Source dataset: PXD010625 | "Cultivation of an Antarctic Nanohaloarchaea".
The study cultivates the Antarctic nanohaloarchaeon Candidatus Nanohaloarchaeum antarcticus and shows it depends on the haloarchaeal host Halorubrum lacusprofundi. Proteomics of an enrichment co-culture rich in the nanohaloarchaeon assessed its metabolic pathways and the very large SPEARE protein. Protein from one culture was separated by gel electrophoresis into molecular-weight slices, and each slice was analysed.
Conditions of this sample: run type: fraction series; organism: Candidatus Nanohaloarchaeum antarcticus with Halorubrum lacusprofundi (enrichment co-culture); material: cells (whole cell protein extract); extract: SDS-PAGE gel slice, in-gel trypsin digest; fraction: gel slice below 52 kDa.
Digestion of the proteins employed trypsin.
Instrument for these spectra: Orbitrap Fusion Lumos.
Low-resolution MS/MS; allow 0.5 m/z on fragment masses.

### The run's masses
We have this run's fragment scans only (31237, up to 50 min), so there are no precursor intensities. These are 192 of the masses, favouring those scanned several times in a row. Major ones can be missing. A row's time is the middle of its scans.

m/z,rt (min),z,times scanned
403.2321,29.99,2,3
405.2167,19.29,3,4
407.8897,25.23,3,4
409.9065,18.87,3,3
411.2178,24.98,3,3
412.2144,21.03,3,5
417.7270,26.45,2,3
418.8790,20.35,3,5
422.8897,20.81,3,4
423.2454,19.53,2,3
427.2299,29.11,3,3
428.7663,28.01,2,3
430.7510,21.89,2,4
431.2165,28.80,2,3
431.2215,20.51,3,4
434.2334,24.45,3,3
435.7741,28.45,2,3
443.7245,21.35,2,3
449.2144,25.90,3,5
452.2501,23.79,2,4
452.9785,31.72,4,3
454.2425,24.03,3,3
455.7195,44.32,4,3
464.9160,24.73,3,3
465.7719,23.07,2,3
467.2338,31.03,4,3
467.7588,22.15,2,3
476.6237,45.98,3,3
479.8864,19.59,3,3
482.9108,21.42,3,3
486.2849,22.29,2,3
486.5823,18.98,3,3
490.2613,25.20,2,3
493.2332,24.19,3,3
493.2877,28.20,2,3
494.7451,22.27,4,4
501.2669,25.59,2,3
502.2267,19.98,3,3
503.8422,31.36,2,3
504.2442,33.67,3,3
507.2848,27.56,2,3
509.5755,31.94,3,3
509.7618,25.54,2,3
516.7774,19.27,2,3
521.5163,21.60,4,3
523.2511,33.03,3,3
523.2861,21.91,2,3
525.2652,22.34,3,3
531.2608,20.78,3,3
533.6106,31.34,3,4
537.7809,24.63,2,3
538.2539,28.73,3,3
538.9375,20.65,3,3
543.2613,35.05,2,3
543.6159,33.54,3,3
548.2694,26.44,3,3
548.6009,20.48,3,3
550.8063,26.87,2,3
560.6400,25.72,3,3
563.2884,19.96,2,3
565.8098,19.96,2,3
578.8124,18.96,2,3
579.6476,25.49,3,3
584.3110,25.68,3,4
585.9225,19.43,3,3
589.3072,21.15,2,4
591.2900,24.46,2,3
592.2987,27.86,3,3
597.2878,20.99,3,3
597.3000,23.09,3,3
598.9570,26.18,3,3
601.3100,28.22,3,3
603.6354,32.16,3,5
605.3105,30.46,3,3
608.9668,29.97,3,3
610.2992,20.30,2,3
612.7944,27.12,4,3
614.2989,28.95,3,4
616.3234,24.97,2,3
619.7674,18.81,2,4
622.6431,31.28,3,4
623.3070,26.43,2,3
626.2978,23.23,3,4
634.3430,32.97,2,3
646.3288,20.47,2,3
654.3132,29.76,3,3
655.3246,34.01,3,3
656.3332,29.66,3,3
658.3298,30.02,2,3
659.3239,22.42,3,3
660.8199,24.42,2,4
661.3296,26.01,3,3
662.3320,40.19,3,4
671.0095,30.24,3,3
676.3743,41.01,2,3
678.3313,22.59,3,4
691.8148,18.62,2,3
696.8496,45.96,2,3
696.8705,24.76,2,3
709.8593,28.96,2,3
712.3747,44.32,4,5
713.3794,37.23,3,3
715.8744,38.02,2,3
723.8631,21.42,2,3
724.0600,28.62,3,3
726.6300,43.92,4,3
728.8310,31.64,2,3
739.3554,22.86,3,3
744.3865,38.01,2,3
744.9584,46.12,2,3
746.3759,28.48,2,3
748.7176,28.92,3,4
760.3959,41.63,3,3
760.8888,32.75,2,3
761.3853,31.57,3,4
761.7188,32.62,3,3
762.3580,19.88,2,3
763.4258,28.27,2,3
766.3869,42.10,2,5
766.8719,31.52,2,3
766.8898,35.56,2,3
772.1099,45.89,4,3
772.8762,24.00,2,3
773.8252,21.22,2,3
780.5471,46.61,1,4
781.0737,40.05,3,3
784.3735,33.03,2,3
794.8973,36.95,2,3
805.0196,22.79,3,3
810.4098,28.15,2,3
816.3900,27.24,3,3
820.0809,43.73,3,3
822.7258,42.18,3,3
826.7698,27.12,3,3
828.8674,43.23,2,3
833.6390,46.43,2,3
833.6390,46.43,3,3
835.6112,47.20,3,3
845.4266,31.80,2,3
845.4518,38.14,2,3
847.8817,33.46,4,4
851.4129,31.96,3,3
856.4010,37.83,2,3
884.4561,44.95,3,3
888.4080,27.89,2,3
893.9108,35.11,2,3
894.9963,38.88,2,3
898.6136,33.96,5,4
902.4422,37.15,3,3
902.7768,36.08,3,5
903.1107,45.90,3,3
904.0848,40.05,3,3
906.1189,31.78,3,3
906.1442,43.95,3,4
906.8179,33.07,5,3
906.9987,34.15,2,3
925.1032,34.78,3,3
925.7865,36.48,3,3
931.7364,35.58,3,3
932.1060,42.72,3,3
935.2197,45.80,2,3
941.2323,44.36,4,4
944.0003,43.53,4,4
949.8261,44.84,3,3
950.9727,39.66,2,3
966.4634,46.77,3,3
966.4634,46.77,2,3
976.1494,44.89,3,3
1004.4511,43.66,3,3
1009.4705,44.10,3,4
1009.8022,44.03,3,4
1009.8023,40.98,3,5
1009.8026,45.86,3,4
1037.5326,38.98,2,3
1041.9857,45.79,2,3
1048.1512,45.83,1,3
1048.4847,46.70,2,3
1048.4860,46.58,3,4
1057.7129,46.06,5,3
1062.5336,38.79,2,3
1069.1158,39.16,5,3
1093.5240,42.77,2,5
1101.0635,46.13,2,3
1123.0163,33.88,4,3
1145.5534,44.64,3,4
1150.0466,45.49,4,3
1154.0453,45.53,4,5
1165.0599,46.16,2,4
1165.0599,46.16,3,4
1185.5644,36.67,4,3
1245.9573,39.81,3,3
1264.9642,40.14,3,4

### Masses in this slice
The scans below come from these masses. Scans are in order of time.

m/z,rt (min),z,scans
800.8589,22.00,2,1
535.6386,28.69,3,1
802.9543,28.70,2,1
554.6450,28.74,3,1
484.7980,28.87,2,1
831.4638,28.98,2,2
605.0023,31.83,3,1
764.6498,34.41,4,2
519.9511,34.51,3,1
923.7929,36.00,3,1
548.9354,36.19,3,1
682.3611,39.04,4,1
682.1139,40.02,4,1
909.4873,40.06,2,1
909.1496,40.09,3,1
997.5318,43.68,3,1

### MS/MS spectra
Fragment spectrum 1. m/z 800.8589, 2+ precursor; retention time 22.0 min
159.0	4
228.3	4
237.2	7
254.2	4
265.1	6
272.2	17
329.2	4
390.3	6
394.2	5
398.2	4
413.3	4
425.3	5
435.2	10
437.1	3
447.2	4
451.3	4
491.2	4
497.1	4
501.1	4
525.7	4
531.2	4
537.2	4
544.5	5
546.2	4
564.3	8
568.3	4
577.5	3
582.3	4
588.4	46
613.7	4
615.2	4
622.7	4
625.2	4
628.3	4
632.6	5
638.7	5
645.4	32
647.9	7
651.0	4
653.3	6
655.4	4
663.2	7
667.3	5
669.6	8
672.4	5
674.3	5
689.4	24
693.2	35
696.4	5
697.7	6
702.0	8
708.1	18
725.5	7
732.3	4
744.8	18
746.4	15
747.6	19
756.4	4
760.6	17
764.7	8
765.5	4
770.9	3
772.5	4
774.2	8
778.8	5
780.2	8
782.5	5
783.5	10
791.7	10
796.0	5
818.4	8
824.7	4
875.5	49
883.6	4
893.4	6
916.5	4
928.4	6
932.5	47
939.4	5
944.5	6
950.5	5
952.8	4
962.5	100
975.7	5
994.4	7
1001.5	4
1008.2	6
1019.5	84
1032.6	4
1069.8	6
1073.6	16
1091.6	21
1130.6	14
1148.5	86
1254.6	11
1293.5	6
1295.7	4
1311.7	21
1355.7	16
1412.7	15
Top hit: STTYESGE[+57.0215]TPTGGTR
P(correct): 55%
Interpreted peaks: 390.3 y4, 491.2 y5, 588.4 y6, 689.4 y7, 875.5 y8, 932.5 y9, 1019.5 y10, 1148.5 y11, 1311.7 y12, 1412.7 y13, 582.3 b5, 672.4 y7-17, 1001.5 y10-18, 1130.6 y11-18, 1293.5 y12-18, 272.2 b3-18, 435.2 b4-18, 564.3 b5-18, 425.3 a4, 791.7 precursor-18^2+

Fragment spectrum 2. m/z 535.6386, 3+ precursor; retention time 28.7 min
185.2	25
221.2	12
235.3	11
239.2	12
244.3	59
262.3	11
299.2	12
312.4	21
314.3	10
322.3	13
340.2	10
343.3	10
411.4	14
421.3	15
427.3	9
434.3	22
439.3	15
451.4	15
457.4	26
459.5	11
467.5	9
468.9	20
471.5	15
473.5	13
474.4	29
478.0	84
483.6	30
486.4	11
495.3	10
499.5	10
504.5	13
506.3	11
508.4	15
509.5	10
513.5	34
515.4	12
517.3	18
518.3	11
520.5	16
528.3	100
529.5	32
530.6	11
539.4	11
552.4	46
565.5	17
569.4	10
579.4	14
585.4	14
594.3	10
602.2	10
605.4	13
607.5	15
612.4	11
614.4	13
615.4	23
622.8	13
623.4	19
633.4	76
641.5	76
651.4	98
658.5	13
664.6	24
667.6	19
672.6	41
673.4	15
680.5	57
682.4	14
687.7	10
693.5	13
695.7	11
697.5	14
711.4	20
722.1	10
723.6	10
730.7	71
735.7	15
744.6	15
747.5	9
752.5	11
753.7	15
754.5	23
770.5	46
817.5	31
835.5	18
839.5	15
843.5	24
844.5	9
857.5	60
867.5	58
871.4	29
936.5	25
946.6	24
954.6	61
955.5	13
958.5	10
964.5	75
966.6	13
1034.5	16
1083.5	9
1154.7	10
Top hit: VITHTVPSELANVPK
P(correct): 99%
Interpreted peaks: 244.3 y2, 343.3 y3, 457.4 y4, 528.3 y5, 641.5 y6, 770.5 y7, 857.5 y8, 954.6 y9, 478.0 y9^2+, 1154.7 y11, 753.7 y14^2+, 314.3 b3, 451.4 b4, 552.4 b5, 651.4 b6, 835.5 b8, 964.5 b9, 539.4 b10^2+, 439.3 y4-18, 633.4 b6-18, 817.5 b8-18, 946.6 b9-18, 672.6 b13-18^2+, 185.2 a2, 529.5 y5 isotope, 955.5 y9 isotope

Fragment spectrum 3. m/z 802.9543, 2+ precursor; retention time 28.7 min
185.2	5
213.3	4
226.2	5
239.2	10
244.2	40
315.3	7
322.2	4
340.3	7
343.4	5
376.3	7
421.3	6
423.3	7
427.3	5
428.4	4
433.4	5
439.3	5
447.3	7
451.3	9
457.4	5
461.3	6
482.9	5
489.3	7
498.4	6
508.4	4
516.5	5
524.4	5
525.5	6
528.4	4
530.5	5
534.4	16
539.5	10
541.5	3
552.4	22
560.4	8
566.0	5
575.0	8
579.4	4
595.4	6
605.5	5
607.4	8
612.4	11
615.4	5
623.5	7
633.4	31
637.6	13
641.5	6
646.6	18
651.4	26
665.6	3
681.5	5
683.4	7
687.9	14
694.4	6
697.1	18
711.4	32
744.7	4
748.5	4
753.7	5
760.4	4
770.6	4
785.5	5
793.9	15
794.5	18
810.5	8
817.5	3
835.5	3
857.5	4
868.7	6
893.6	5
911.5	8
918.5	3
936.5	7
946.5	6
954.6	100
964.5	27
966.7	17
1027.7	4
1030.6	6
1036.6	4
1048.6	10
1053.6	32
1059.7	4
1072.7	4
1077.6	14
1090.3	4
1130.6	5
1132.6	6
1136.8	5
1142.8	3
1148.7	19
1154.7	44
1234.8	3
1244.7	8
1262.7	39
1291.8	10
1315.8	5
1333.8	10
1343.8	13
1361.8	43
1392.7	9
Same neutral mass as scan 2, at another charge and at about the same time. Shared peaks include scan 2's y3, y4, y5, y6, y7, y8, y9 and y11.
Top hit: VITHTVPSELANVPK
P(correct): 99%
Interpreted peaks: 244.2 y2, 343.4 y3, 457.4 y4, 528.4 y5, 641.5 y6, 770.6 y7, 857.5 y8, 954.6 y9, 1053.6 y10, 1154.7 y11, 1291.8 y12, 646.6 y12^2+, 1392.7 y13, 697.1 y13^2+, 213.3 b2, 451.3 b4, 552.4 b5, 651.4 b6, 748.5 b7, 835.5 b8, 964.5 b9, 1077.6 b10, 539.5 b10^2+, 1148.7 b11, 575.0 b11^2+, 1262.7 b12, 1361.8 b13, 226.2 y2-18, 439.3 y4-18, 1036.6 y10-17, 1136.8 y11-18, 637.6 y12-18^2+, 433.4 b4-18, 534.4 b5-18, 633.4 b6-18, 817.5 b8-18, 946.5 b9-18, 1059.7 b10-18, 1130.6 b11-18, 1244.7 b12-18, 1343.8 b13-18, 185.2 a2, 423.3 a4, 524.4 a5, 1333.8 a13, 793.9 precursor-18^2+

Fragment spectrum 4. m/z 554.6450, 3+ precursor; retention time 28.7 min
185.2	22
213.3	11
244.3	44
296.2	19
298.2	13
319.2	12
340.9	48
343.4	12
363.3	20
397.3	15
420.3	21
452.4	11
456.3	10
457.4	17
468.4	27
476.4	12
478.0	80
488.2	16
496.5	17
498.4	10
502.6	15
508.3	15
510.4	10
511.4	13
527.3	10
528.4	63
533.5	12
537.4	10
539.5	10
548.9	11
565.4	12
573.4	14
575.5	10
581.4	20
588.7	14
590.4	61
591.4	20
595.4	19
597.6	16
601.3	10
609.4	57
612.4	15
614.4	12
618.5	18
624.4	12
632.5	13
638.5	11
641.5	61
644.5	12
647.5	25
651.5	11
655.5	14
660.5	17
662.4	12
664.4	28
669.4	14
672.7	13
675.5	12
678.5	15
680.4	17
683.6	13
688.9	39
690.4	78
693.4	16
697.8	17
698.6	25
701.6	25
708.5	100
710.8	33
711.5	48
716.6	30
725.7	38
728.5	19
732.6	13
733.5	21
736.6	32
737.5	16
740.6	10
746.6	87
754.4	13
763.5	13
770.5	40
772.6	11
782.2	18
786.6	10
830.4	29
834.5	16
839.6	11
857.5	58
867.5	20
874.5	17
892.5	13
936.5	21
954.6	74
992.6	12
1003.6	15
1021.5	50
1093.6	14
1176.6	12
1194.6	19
Compared with scan 3, the neutral mass is about 57.02 Da heavier. The peaks in common include scan 3's y2, y3, y4, y5, y6, y7, y8 and y9. Shifted by that mass: scan 3's b4 to 508.3, b5 to 609.4, b6 to 708.5, b8 to 892.5, b9 to 1021.5.
Top hit: VITH[+57.0215]TVPSELANVPK
P(correct): 70%
Interpreted peaks: 244.3 y2, 343.4 y3, 457.4 y4, 528.4 y5, 641.5 y6, 770.5 y7, 857.5 y8, 954.6 y9, 478.0 y9^2+, 527.3 y10^2+, 725.7 y13^2+, 782.2 y14^2+, 213.3 b2, 508.3 b4, 609.4 b5, 708.5 b6, 892.5 b8, 1021.5 b9, 511.4 b9^2+, 660.5 b12^2+, 510.4 y5-18, 690.4 b6-18, 874.5 b8-18, 1003.6 b9-18, 185.2 a2, 581.4 a5, 680.4 a6, 548.9 precursor-18^3+

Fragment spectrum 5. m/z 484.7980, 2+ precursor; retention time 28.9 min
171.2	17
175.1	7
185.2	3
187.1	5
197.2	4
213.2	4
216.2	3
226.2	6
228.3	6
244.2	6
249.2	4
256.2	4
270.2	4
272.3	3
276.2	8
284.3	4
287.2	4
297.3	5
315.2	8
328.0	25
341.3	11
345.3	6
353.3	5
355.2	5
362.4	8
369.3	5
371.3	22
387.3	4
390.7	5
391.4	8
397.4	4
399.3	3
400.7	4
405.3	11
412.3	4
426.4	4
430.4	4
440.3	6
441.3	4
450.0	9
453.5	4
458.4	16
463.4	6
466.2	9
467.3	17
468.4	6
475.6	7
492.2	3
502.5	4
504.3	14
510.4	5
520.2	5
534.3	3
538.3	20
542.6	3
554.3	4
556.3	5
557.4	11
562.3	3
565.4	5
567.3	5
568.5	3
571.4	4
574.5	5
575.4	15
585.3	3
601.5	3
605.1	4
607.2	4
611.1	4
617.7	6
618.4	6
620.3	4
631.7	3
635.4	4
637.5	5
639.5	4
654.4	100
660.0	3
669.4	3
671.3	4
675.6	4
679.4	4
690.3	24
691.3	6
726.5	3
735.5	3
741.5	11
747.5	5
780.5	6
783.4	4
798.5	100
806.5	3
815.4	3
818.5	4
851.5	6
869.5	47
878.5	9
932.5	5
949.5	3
Top hit: VAGSPVILGR
P(correct): 99%
Interpreted peaks: 175.1 y1, 345.3 y3, 458.4 y4, 557.4 y5, 654.4 y6, 328.0 y6^2+, 741.5 y7, 371.3 y7^2+, 798.5 y8, 869.5 y9, 171.2 b2, 315.2 b4, 412.3 b5, 440.3 y4-18, 362.4 y7-18^2+, 851.5 y9-18, 287.2 a4

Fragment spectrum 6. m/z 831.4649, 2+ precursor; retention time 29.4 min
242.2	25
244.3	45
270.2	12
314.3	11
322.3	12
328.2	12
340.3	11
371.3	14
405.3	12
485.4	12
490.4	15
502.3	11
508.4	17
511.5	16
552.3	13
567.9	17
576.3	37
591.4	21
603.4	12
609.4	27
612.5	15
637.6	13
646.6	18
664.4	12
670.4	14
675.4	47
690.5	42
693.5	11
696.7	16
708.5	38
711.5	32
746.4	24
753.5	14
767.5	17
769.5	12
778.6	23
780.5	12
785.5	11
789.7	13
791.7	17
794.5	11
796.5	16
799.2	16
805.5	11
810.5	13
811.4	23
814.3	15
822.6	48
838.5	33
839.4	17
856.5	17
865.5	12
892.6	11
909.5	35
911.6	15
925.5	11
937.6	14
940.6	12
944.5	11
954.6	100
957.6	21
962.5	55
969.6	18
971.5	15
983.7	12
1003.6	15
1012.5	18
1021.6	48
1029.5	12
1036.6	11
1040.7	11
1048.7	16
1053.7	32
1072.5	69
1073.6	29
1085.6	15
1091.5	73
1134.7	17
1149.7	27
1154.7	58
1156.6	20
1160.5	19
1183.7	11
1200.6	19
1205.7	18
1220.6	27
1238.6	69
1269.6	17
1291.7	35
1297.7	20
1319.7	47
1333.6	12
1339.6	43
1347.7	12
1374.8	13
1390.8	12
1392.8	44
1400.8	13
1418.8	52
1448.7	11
Relative to scan 3, this peptide measures about 57.02 Da heavier. Recurring here: that scan's y2, y9, y10, y11, y12, y12^2+ and y13. Moved by the same mass: that scan's b2 to 270.2, b4 to 508.4, b5 to 609.4, b6 to 708.5, b7 to 805.5.
Top hit: [+57.0215]-VITHTVPSELANVPK
P(correct): 70%
Interpreted peaks: 244.3 y2, 954.6 y9, 1053.7 y10, 1154.7 y11, 1291.7 y12, 646.6 y12^2+, 1392.8 y13, 270.2 b2, 371.3 b3, 508.4 b4, 609.4 b5, 708.5 b6, 805.5 b7, 892.6 b8, 1021.6 b9, 1134.7 b10, 1205.7 b11, 1319.7 b12, 1418.8 b13, 937.6 y9-17, 1036.6 y10-17, 1374.8 y13-18, 490.4 b4-18, 591.4 b5-18, 690.5 b6-18, 1003.6 b9-18, 1400.8 b13-18, 242.2 a2, 753.5 y7-17 or y14^2+, 822.6 precursor-18^2+

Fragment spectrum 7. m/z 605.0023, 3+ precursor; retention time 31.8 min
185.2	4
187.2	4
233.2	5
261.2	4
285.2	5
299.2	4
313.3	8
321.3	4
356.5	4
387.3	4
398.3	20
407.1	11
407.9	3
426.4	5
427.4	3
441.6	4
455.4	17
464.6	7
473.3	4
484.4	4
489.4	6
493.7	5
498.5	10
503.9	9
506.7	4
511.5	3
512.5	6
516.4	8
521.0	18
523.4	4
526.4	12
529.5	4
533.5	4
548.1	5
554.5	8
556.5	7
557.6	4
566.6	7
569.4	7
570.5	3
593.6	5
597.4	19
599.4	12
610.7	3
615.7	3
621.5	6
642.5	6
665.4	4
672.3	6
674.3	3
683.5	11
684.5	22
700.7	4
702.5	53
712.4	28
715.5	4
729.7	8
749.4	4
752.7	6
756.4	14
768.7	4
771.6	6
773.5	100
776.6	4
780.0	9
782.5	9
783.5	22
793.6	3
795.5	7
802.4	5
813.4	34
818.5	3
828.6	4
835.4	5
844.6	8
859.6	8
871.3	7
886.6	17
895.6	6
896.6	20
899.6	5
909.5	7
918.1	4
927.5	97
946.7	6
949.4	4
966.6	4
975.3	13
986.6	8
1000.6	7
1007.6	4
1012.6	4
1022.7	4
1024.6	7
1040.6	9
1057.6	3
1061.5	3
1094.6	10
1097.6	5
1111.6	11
Top hit: RLANAADTNIAVSELVR
P(correct): 99%
Interpreted peaks: 516.4 y4, 702.5 y6, 773.5 y7, 886.6 y8, 1000.6 y9, 526.4 b5, 597.4 b6, 712.4 b7, 813.4 b8, 407.1 b8^2+, 927.5 b9, 1040.6 b10, 521.0 b10^2+, 1111.6 b11, 684.5 y6-18, 756.4 y7-17, 795.5 b8-18, 398.3 b8-18^2+, 909.5 b9-18, 1094.6 b11-17, 313.3 a3, 455.4 b9-18^2+ or b4, 599.4 precursor-18^3+

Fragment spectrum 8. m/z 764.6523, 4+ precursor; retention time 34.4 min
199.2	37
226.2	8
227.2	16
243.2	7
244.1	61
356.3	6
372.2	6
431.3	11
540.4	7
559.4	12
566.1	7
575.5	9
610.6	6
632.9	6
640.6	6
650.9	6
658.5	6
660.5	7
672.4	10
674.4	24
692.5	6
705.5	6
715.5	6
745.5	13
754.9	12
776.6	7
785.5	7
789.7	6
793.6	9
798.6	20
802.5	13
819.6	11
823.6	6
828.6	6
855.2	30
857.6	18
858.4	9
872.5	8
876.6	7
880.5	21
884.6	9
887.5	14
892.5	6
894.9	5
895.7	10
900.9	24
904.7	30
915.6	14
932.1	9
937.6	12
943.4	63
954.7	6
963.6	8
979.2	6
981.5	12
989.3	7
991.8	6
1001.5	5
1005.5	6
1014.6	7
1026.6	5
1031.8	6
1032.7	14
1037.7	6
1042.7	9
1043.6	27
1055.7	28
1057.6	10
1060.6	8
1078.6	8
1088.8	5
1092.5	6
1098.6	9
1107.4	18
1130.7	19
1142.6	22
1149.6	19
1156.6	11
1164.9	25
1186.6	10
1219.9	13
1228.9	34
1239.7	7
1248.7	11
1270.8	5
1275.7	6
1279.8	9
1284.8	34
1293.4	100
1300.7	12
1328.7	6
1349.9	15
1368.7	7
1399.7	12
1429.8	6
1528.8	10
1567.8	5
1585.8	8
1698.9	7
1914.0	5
Top hit: LIEQ[+0.9840]DETIRPETTVEGLSQLKPAFDPK
P(correct): 40%
Not ruled out: LIEQDETIRPETTVEGLSQLKPAFDPK isolated at M+1 (15%); LIEQDETIR[+0.9840]PETTVEGLSQLKPAFDPK (10%)
Interpreted peaks (best match): 244.1 y2, 674.4 y6, 802.5 y7, 915.6 y8, 1043.6 y9, 1130.7 y10, 566.1 y10^2+, 1300.7 y12, 650.9 y12^2+, 1429.8 y13, 715.5 y13^2+, 1528.8 y14, 979.2 y18^2+, 776.6 y21^3+, 1228.9 y22^2+, 819.6 y22^3+, 900.9 y24^3+, 227.2 b2, 356.3 b3, 943.4 b8, 963.6 b17^2+, 1275.7 b23^2+, 226.2 y2-18, 559.4 y5-18, 1026.6 y9-17, 954.7 b17-18^2+, 199.2 a2

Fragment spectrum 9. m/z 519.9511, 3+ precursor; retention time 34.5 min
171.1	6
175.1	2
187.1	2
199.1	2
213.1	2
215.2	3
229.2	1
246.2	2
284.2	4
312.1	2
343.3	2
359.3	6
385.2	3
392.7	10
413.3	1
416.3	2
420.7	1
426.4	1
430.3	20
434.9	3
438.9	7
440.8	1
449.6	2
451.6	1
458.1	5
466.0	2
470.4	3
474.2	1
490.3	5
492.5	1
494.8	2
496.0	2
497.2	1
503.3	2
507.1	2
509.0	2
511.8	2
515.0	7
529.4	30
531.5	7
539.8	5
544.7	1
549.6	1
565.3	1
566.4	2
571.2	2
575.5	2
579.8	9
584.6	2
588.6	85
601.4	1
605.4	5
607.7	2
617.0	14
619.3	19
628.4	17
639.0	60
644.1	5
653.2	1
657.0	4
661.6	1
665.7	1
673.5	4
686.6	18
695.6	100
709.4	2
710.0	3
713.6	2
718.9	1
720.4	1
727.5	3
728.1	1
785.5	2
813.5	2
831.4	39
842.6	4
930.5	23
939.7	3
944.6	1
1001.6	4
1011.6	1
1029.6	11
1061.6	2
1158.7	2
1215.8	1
Top hit: RADFEPDVVVALAR
P(correct): 99%
Interpreted peaks: 175.1 y1, 246.2 y2, 359.3 y3, 430.3 y4, 529.4 y5, 628.4 y6, 727.5 y7, 842.6 y8, 939.7 y9, 470.4 y9^2+, 490.3 b4, 619.3 b5, 831.4 b7, 416.3 b7^2+, 930.5 b8, 466.0 b8^2+, 1029.6 b9

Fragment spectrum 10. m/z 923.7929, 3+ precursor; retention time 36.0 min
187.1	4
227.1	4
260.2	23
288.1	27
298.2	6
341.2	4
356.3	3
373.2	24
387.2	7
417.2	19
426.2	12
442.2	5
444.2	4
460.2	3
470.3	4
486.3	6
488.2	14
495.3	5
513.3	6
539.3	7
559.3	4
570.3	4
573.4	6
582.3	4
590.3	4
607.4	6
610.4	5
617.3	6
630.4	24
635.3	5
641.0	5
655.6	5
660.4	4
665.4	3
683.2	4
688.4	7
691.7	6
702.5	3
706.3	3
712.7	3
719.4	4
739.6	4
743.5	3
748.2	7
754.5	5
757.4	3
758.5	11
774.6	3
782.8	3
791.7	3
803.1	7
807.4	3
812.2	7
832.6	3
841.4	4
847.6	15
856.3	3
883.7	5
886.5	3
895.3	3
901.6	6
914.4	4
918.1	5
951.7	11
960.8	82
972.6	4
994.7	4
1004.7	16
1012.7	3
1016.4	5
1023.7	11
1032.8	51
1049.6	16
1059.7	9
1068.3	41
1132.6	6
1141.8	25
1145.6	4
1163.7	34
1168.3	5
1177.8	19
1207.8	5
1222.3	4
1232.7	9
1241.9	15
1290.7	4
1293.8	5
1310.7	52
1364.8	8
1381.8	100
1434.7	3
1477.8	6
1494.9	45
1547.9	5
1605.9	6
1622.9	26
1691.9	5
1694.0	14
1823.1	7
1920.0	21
Top hit: TWEAFAGSPEAQIAFNQYKGSIPTR
P(correct): 99%
Interpreted peaks: 373.2 y3, 486.3 y4, 573.4 y5, 630.4 y6, 758.5 y7, 1049.6 y9, 1163.7 y10, 582.3 y10^2+, 1310.7 y11, 1381.8 y12, 1494.9 y13, 1622.9 y14, 812.2 y14^2+, 1694.0 y15, 847.6 y15^2+, 1823.1 y16, 1920.0 y17, 960.8 y17^2+, 1032.8 y19^2+, 1068.3 y20^2+, 1141.8 y21^2+, 1241.9 y23^2+, 288.1 b2, 417.2 b3, 488.2 b4, 635.3 b5, 706.3 b6, 1145.6 y10-18, 1293.8 y11-17, 1364.8 y12-17, 1477.8 y13-17, 1605.9 y14-17, 951.7 y17-18^2+, 1023.7 y19-18^2+, 1132.6 y21-18^2+, 1232.7 y23-18^2+, 617.3 b5-18, 260.2 a2, 460.2 a4, 607.4 a5

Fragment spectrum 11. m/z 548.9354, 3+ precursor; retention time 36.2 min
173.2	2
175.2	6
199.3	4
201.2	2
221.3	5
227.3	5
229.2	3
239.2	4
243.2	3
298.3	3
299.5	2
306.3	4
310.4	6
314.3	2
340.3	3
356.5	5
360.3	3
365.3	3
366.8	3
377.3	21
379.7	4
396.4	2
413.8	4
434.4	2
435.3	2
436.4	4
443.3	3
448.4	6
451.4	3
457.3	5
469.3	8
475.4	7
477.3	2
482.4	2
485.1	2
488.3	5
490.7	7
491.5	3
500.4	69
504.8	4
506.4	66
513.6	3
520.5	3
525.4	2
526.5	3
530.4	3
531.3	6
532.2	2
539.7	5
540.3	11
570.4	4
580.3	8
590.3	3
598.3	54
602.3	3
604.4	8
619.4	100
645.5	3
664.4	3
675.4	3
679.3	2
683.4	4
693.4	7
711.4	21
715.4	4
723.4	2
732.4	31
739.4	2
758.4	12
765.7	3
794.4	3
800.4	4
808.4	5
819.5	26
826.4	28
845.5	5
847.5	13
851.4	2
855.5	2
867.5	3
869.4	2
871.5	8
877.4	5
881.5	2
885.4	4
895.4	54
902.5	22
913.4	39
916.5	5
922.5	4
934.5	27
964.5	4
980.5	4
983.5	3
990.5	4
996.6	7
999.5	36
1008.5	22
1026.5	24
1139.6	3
Top hit: HTTEEIDSLLEAMR
P(correct): 99%
Interpreted peaks: 175.2 y1, 377.3 y3, 506.4 y4, 619.4 y5, 732.4 y6, 819.5 y7, 934.5 y8, 239.2 b2, 340.3 b3, 469.3 b4, 598.3 b5, 711.4 b6, 826.4 b7, 913.4 b8, 457.3 b8^2+, 1026.5 b9, 1139.6 b10, 488.3 y4-18, 693.4 b6-18, 895.4 b8-18, 1008.5 b9-18

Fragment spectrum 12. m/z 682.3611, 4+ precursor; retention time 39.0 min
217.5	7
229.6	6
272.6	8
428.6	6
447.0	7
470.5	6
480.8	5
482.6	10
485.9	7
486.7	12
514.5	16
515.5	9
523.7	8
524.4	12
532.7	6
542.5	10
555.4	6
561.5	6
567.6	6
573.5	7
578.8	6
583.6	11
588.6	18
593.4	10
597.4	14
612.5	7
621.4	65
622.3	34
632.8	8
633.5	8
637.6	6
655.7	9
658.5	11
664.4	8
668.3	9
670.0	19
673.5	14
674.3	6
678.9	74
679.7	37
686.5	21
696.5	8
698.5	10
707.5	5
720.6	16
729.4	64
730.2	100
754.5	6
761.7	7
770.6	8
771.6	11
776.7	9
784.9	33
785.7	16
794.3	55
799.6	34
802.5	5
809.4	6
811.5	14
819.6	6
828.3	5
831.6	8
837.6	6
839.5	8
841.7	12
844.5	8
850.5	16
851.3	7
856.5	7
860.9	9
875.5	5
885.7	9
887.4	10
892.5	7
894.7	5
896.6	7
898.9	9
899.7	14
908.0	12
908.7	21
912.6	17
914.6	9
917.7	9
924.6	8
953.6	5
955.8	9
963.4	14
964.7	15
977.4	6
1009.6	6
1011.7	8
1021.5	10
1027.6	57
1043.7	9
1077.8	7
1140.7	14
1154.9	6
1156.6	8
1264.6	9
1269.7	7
Top hit: TDLDKLIIDLETN[+0.9840]GTINPEDAIRR
P(correct): 85%
Not ruled out: TDLDKLIIDLETNGTIN[+0.9840]PEDAIRR (10%)
Interpreted peaks (best match): 856.5 y7, 485.9 y8^2+, 542.5 y9^2+, 621.4 y11^2+, 678.9 y12^2+, 729.4 y13^2+, 794.3 y14^2+, 850.5 y15^2+, 908.0 y16^2+, 964.7 y17^2+, 1077.8 y19^2+, 686.5 b6, 799.6 b7, 912.6 b8, 1027.6 b9, 514.5 b9^2+, 1140.7 b10, 1269.7 b11, 839.5 y7-17, 953.6 y8-17, 670.0 y12-18^2+, 841.7 y15-18^2+, 555.4 b5-18, 894.7 b8-18, 1009.6 b9-18

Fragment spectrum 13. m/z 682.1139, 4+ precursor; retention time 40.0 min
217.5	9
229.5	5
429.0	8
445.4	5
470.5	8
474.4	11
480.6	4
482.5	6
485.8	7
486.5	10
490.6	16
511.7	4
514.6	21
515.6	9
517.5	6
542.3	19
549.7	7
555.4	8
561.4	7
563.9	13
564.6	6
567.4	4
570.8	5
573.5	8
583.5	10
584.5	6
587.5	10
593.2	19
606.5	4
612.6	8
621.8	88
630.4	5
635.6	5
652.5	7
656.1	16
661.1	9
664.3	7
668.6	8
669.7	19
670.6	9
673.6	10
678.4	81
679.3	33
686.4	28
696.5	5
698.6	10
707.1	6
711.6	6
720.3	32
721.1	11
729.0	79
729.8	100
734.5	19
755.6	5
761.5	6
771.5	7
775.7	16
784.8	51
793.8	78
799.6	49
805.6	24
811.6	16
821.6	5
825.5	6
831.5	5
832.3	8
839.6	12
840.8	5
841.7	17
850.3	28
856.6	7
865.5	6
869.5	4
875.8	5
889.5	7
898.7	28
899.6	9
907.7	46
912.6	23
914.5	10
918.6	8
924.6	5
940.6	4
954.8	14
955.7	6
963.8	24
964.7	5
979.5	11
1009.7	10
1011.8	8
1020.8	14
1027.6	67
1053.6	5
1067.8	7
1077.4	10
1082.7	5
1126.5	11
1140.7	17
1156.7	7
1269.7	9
Compared with scan 12, this peptide measures about 0.99 Da lighter. Shared peaks include that scan's y8^2+, y9^2+, y12^2+, y13^2+, y14^2+, y15^2+, y16^2+ and y19^2+.
Top hit: TDLDKLIIDLETNGTINPEDAIRR
P(correct): 99%
Interpreted peaks: 630.4 y5, 856.6 y7, 485.8 y8^2+, 542.3 y9^2+, 593.2 y10^2+, 678.4 y12^2+, 729.0 y13^2+, 793.8 y14^2+, 850.3 y15^2+, 907.7 y16^2+, 1020.8 y18^2+, 1077.4 y19^2+, 445.4 b4, 573.5 b5, 686.4 b6, 912.6 b8, 1027.6 b9, 514.6 b9^2+, 1140.7 b10, 1269.7 b11, 555.4 b5-18, 1009.7 b9-18, 799.6 b7 or y21^3+

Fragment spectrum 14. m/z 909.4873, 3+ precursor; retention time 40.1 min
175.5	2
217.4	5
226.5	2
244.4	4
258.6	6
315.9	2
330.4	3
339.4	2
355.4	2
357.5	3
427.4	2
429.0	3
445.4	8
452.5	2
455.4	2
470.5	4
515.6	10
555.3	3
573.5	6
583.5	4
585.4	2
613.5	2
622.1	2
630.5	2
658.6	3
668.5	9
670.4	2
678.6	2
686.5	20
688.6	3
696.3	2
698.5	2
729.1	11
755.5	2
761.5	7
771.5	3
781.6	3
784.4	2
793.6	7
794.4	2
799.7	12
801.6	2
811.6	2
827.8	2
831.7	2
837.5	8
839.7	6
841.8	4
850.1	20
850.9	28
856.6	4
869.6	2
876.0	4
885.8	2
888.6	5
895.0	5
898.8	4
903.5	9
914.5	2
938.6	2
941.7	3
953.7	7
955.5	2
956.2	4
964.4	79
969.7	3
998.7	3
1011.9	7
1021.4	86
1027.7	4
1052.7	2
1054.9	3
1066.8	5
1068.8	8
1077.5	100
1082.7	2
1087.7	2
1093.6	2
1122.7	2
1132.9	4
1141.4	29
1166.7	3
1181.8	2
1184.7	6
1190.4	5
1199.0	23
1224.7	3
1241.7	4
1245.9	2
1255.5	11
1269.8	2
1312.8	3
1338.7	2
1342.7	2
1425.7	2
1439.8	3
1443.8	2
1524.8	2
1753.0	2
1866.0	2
Top hit: TDLDKLIIDLETNGTINPEDAIRR isolated at M+1
P(correct): 85%
Not ruled out: TDLDKLIIDLETN[+0.9840]GTINPEDAIRR (10%)
Interpreted peaks (best match): 515.6 y4, 630.5 y5, 856.6 y7, 429.0 y7^2+, 1184.7 y10, 678.6 y12^2+, 729.1 y13^2+, 793.6 y14^2+, 850.1 y15^2+, 964.4 y17^2+, 1077.5 y19^2+, 1141.4 y20^2+, 1199.0 y21^2+, 1255.5 y22^2+, 330.4 b3, 445.4 b4, 573.5 b5, 686.5 b6, 799.7 b7, 1027.7 b9, 1269.8 b11, 839.7 y7-17, 953.7 y8-17, 1066.8 y9-17, 668.5 b6-18, 781.6 b7-18, 658.6 a6, 903.5 precursor-18^3+

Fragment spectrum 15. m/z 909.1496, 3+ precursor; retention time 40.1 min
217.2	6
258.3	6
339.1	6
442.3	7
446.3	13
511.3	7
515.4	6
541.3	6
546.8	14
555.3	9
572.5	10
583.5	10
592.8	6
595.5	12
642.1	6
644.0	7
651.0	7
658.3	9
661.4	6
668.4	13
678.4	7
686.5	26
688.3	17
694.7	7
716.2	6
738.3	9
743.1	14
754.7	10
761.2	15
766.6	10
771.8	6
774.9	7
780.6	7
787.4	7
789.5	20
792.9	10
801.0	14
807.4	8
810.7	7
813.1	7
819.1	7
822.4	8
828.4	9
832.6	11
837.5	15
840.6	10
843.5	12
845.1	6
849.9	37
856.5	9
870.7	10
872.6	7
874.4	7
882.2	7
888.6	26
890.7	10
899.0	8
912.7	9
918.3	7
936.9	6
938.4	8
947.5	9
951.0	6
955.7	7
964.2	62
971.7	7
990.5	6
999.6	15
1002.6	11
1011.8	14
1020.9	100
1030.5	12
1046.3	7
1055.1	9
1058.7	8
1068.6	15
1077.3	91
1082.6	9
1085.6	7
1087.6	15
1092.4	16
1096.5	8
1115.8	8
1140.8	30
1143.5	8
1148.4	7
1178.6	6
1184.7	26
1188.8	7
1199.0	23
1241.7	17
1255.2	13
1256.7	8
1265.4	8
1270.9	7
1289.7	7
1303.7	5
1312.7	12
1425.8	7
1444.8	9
The same neutral mass as scan 13, in a different charge state and at about the same time. Shared peaks include that scan's b6, b8, b10, y7, y12^2+, y15^2+, y18^2+ and y19^2+.
Top hit: TDLDKLIIDLETNGTINPEDAIRR
P(correct): 99%
Interpreted peaks: 515.4 y4, 258.3 y4^2+, 856.5 y7, 1184.7 y10, 1241.7 y11, 678.4 y12^2+, 849.9 y15^2+, 964.2 y17^2+, 1020.9 y18^2+, 1077.3 y19^2+, 1199.0 y21^2+, 1255.2 y22^2+, 837.5 y22^3+, 1312.7 y23^2+, 217.2 b2, 686.5 b6, 912.7 b8, 1140.8 b10, 743.1 b13^2+, 1011.8 y18-18^2+, 555.3 b5-18, 668.4 b6-18

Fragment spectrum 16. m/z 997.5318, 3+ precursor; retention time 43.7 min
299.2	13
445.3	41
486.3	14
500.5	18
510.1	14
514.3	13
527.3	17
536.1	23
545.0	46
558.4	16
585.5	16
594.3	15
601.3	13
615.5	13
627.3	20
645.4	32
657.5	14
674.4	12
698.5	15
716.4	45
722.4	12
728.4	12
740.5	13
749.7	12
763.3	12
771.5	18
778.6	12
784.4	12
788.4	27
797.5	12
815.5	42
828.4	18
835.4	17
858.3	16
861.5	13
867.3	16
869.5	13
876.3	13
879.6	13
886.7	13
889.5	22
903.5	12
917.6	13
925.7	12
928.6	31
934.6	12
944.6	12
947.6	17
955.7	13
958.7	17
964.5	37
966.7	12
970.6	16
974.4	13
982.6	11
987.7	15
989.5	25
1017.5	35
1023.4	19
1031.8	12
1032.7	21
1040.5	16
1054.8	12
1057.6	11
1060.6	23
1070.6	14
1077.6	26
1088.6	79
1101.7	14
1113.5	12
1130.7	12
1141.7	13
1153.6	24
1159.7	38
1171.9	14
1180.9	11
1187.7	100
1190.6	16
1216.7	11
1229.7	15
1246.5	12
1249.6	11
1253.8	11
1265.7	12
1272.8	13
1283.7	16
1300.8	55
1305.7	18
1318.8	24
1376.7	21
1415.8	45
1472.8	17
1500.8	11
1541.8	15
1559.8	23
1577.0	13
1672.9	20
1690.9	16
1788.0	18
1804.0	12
Top hit: TRVETSNTQAVLDGSLDQFIVASLKQGL
P(correct): 99%
Interpreted peaks: 445.3 y4, 558.4 y5, 645.4 y6, 716.4 y7, 815.5 y8, 928.6 y9, 1318.8 y12, 1690.9 y16, 1804.0 y17, 987.7 y19^2+, 486.3 b4, 674.4 b6, 788.4 b7, 889.5 b8, 1017.5 b9, 545.0 b10^2+, 1187.7 b11, 1300.8 b12, 1415.8 b13, 1472.8 b14, 1559.8 b15, 1672.9 b16, 1788.0 b17, 958.7 b18^2+, 299.2 y3-18, 698.5 y7-18, 797.5 y8-18, 1070.6 b10-18, 1283.7 b12-17, 1541.8 b15-18, 861.5 a8, 1060.6 a10, 1088.6 b10 or b20^2+

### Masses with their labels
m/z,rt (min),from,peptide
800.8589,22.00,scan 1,STTYESGE[+57.0215]TPTGGTR (uncertain)
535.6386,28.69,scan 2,VITHTVPSELANVPK
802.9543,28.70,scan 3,VITHTVPSELANVPK
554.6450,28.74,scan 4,VITH[+57.0215]TVPSELANVPK (uncertain)
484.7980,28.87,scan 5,VAGSPVILGR
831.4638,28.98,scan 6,[+57.0215]-VITHTVPSELANVPK (uncertain)
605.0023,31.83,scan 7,RLANAADTNIAVSELVR
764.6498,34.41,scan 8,LIEQ[+0.9840]DETIRPETTVEGLSQLKPAFDPK (only a guess)
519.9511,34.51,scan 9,RADFEPDVVVALAR
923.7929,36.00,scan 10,TWEAFAGSPEAQIAFNQYKGSIPTR
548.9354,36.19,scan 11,HTTEEIDSLLEAMR
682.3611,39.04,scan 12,TDLDKLIIDLETN[+0.9840]GTINPEDAIRR (site uncertain)
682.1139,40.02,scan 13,TDLDKLIIDLETNGTINPEDAIRR
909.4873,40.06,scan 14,TDLDKLIIDLETNGTINPEDAIRR isolated at M+1
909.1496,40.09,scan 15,TDLDKLIIDLETNGTINPEDAIRR
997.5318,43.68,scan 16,TRVETSNTQAVLDGSLDQFIVASLKQGL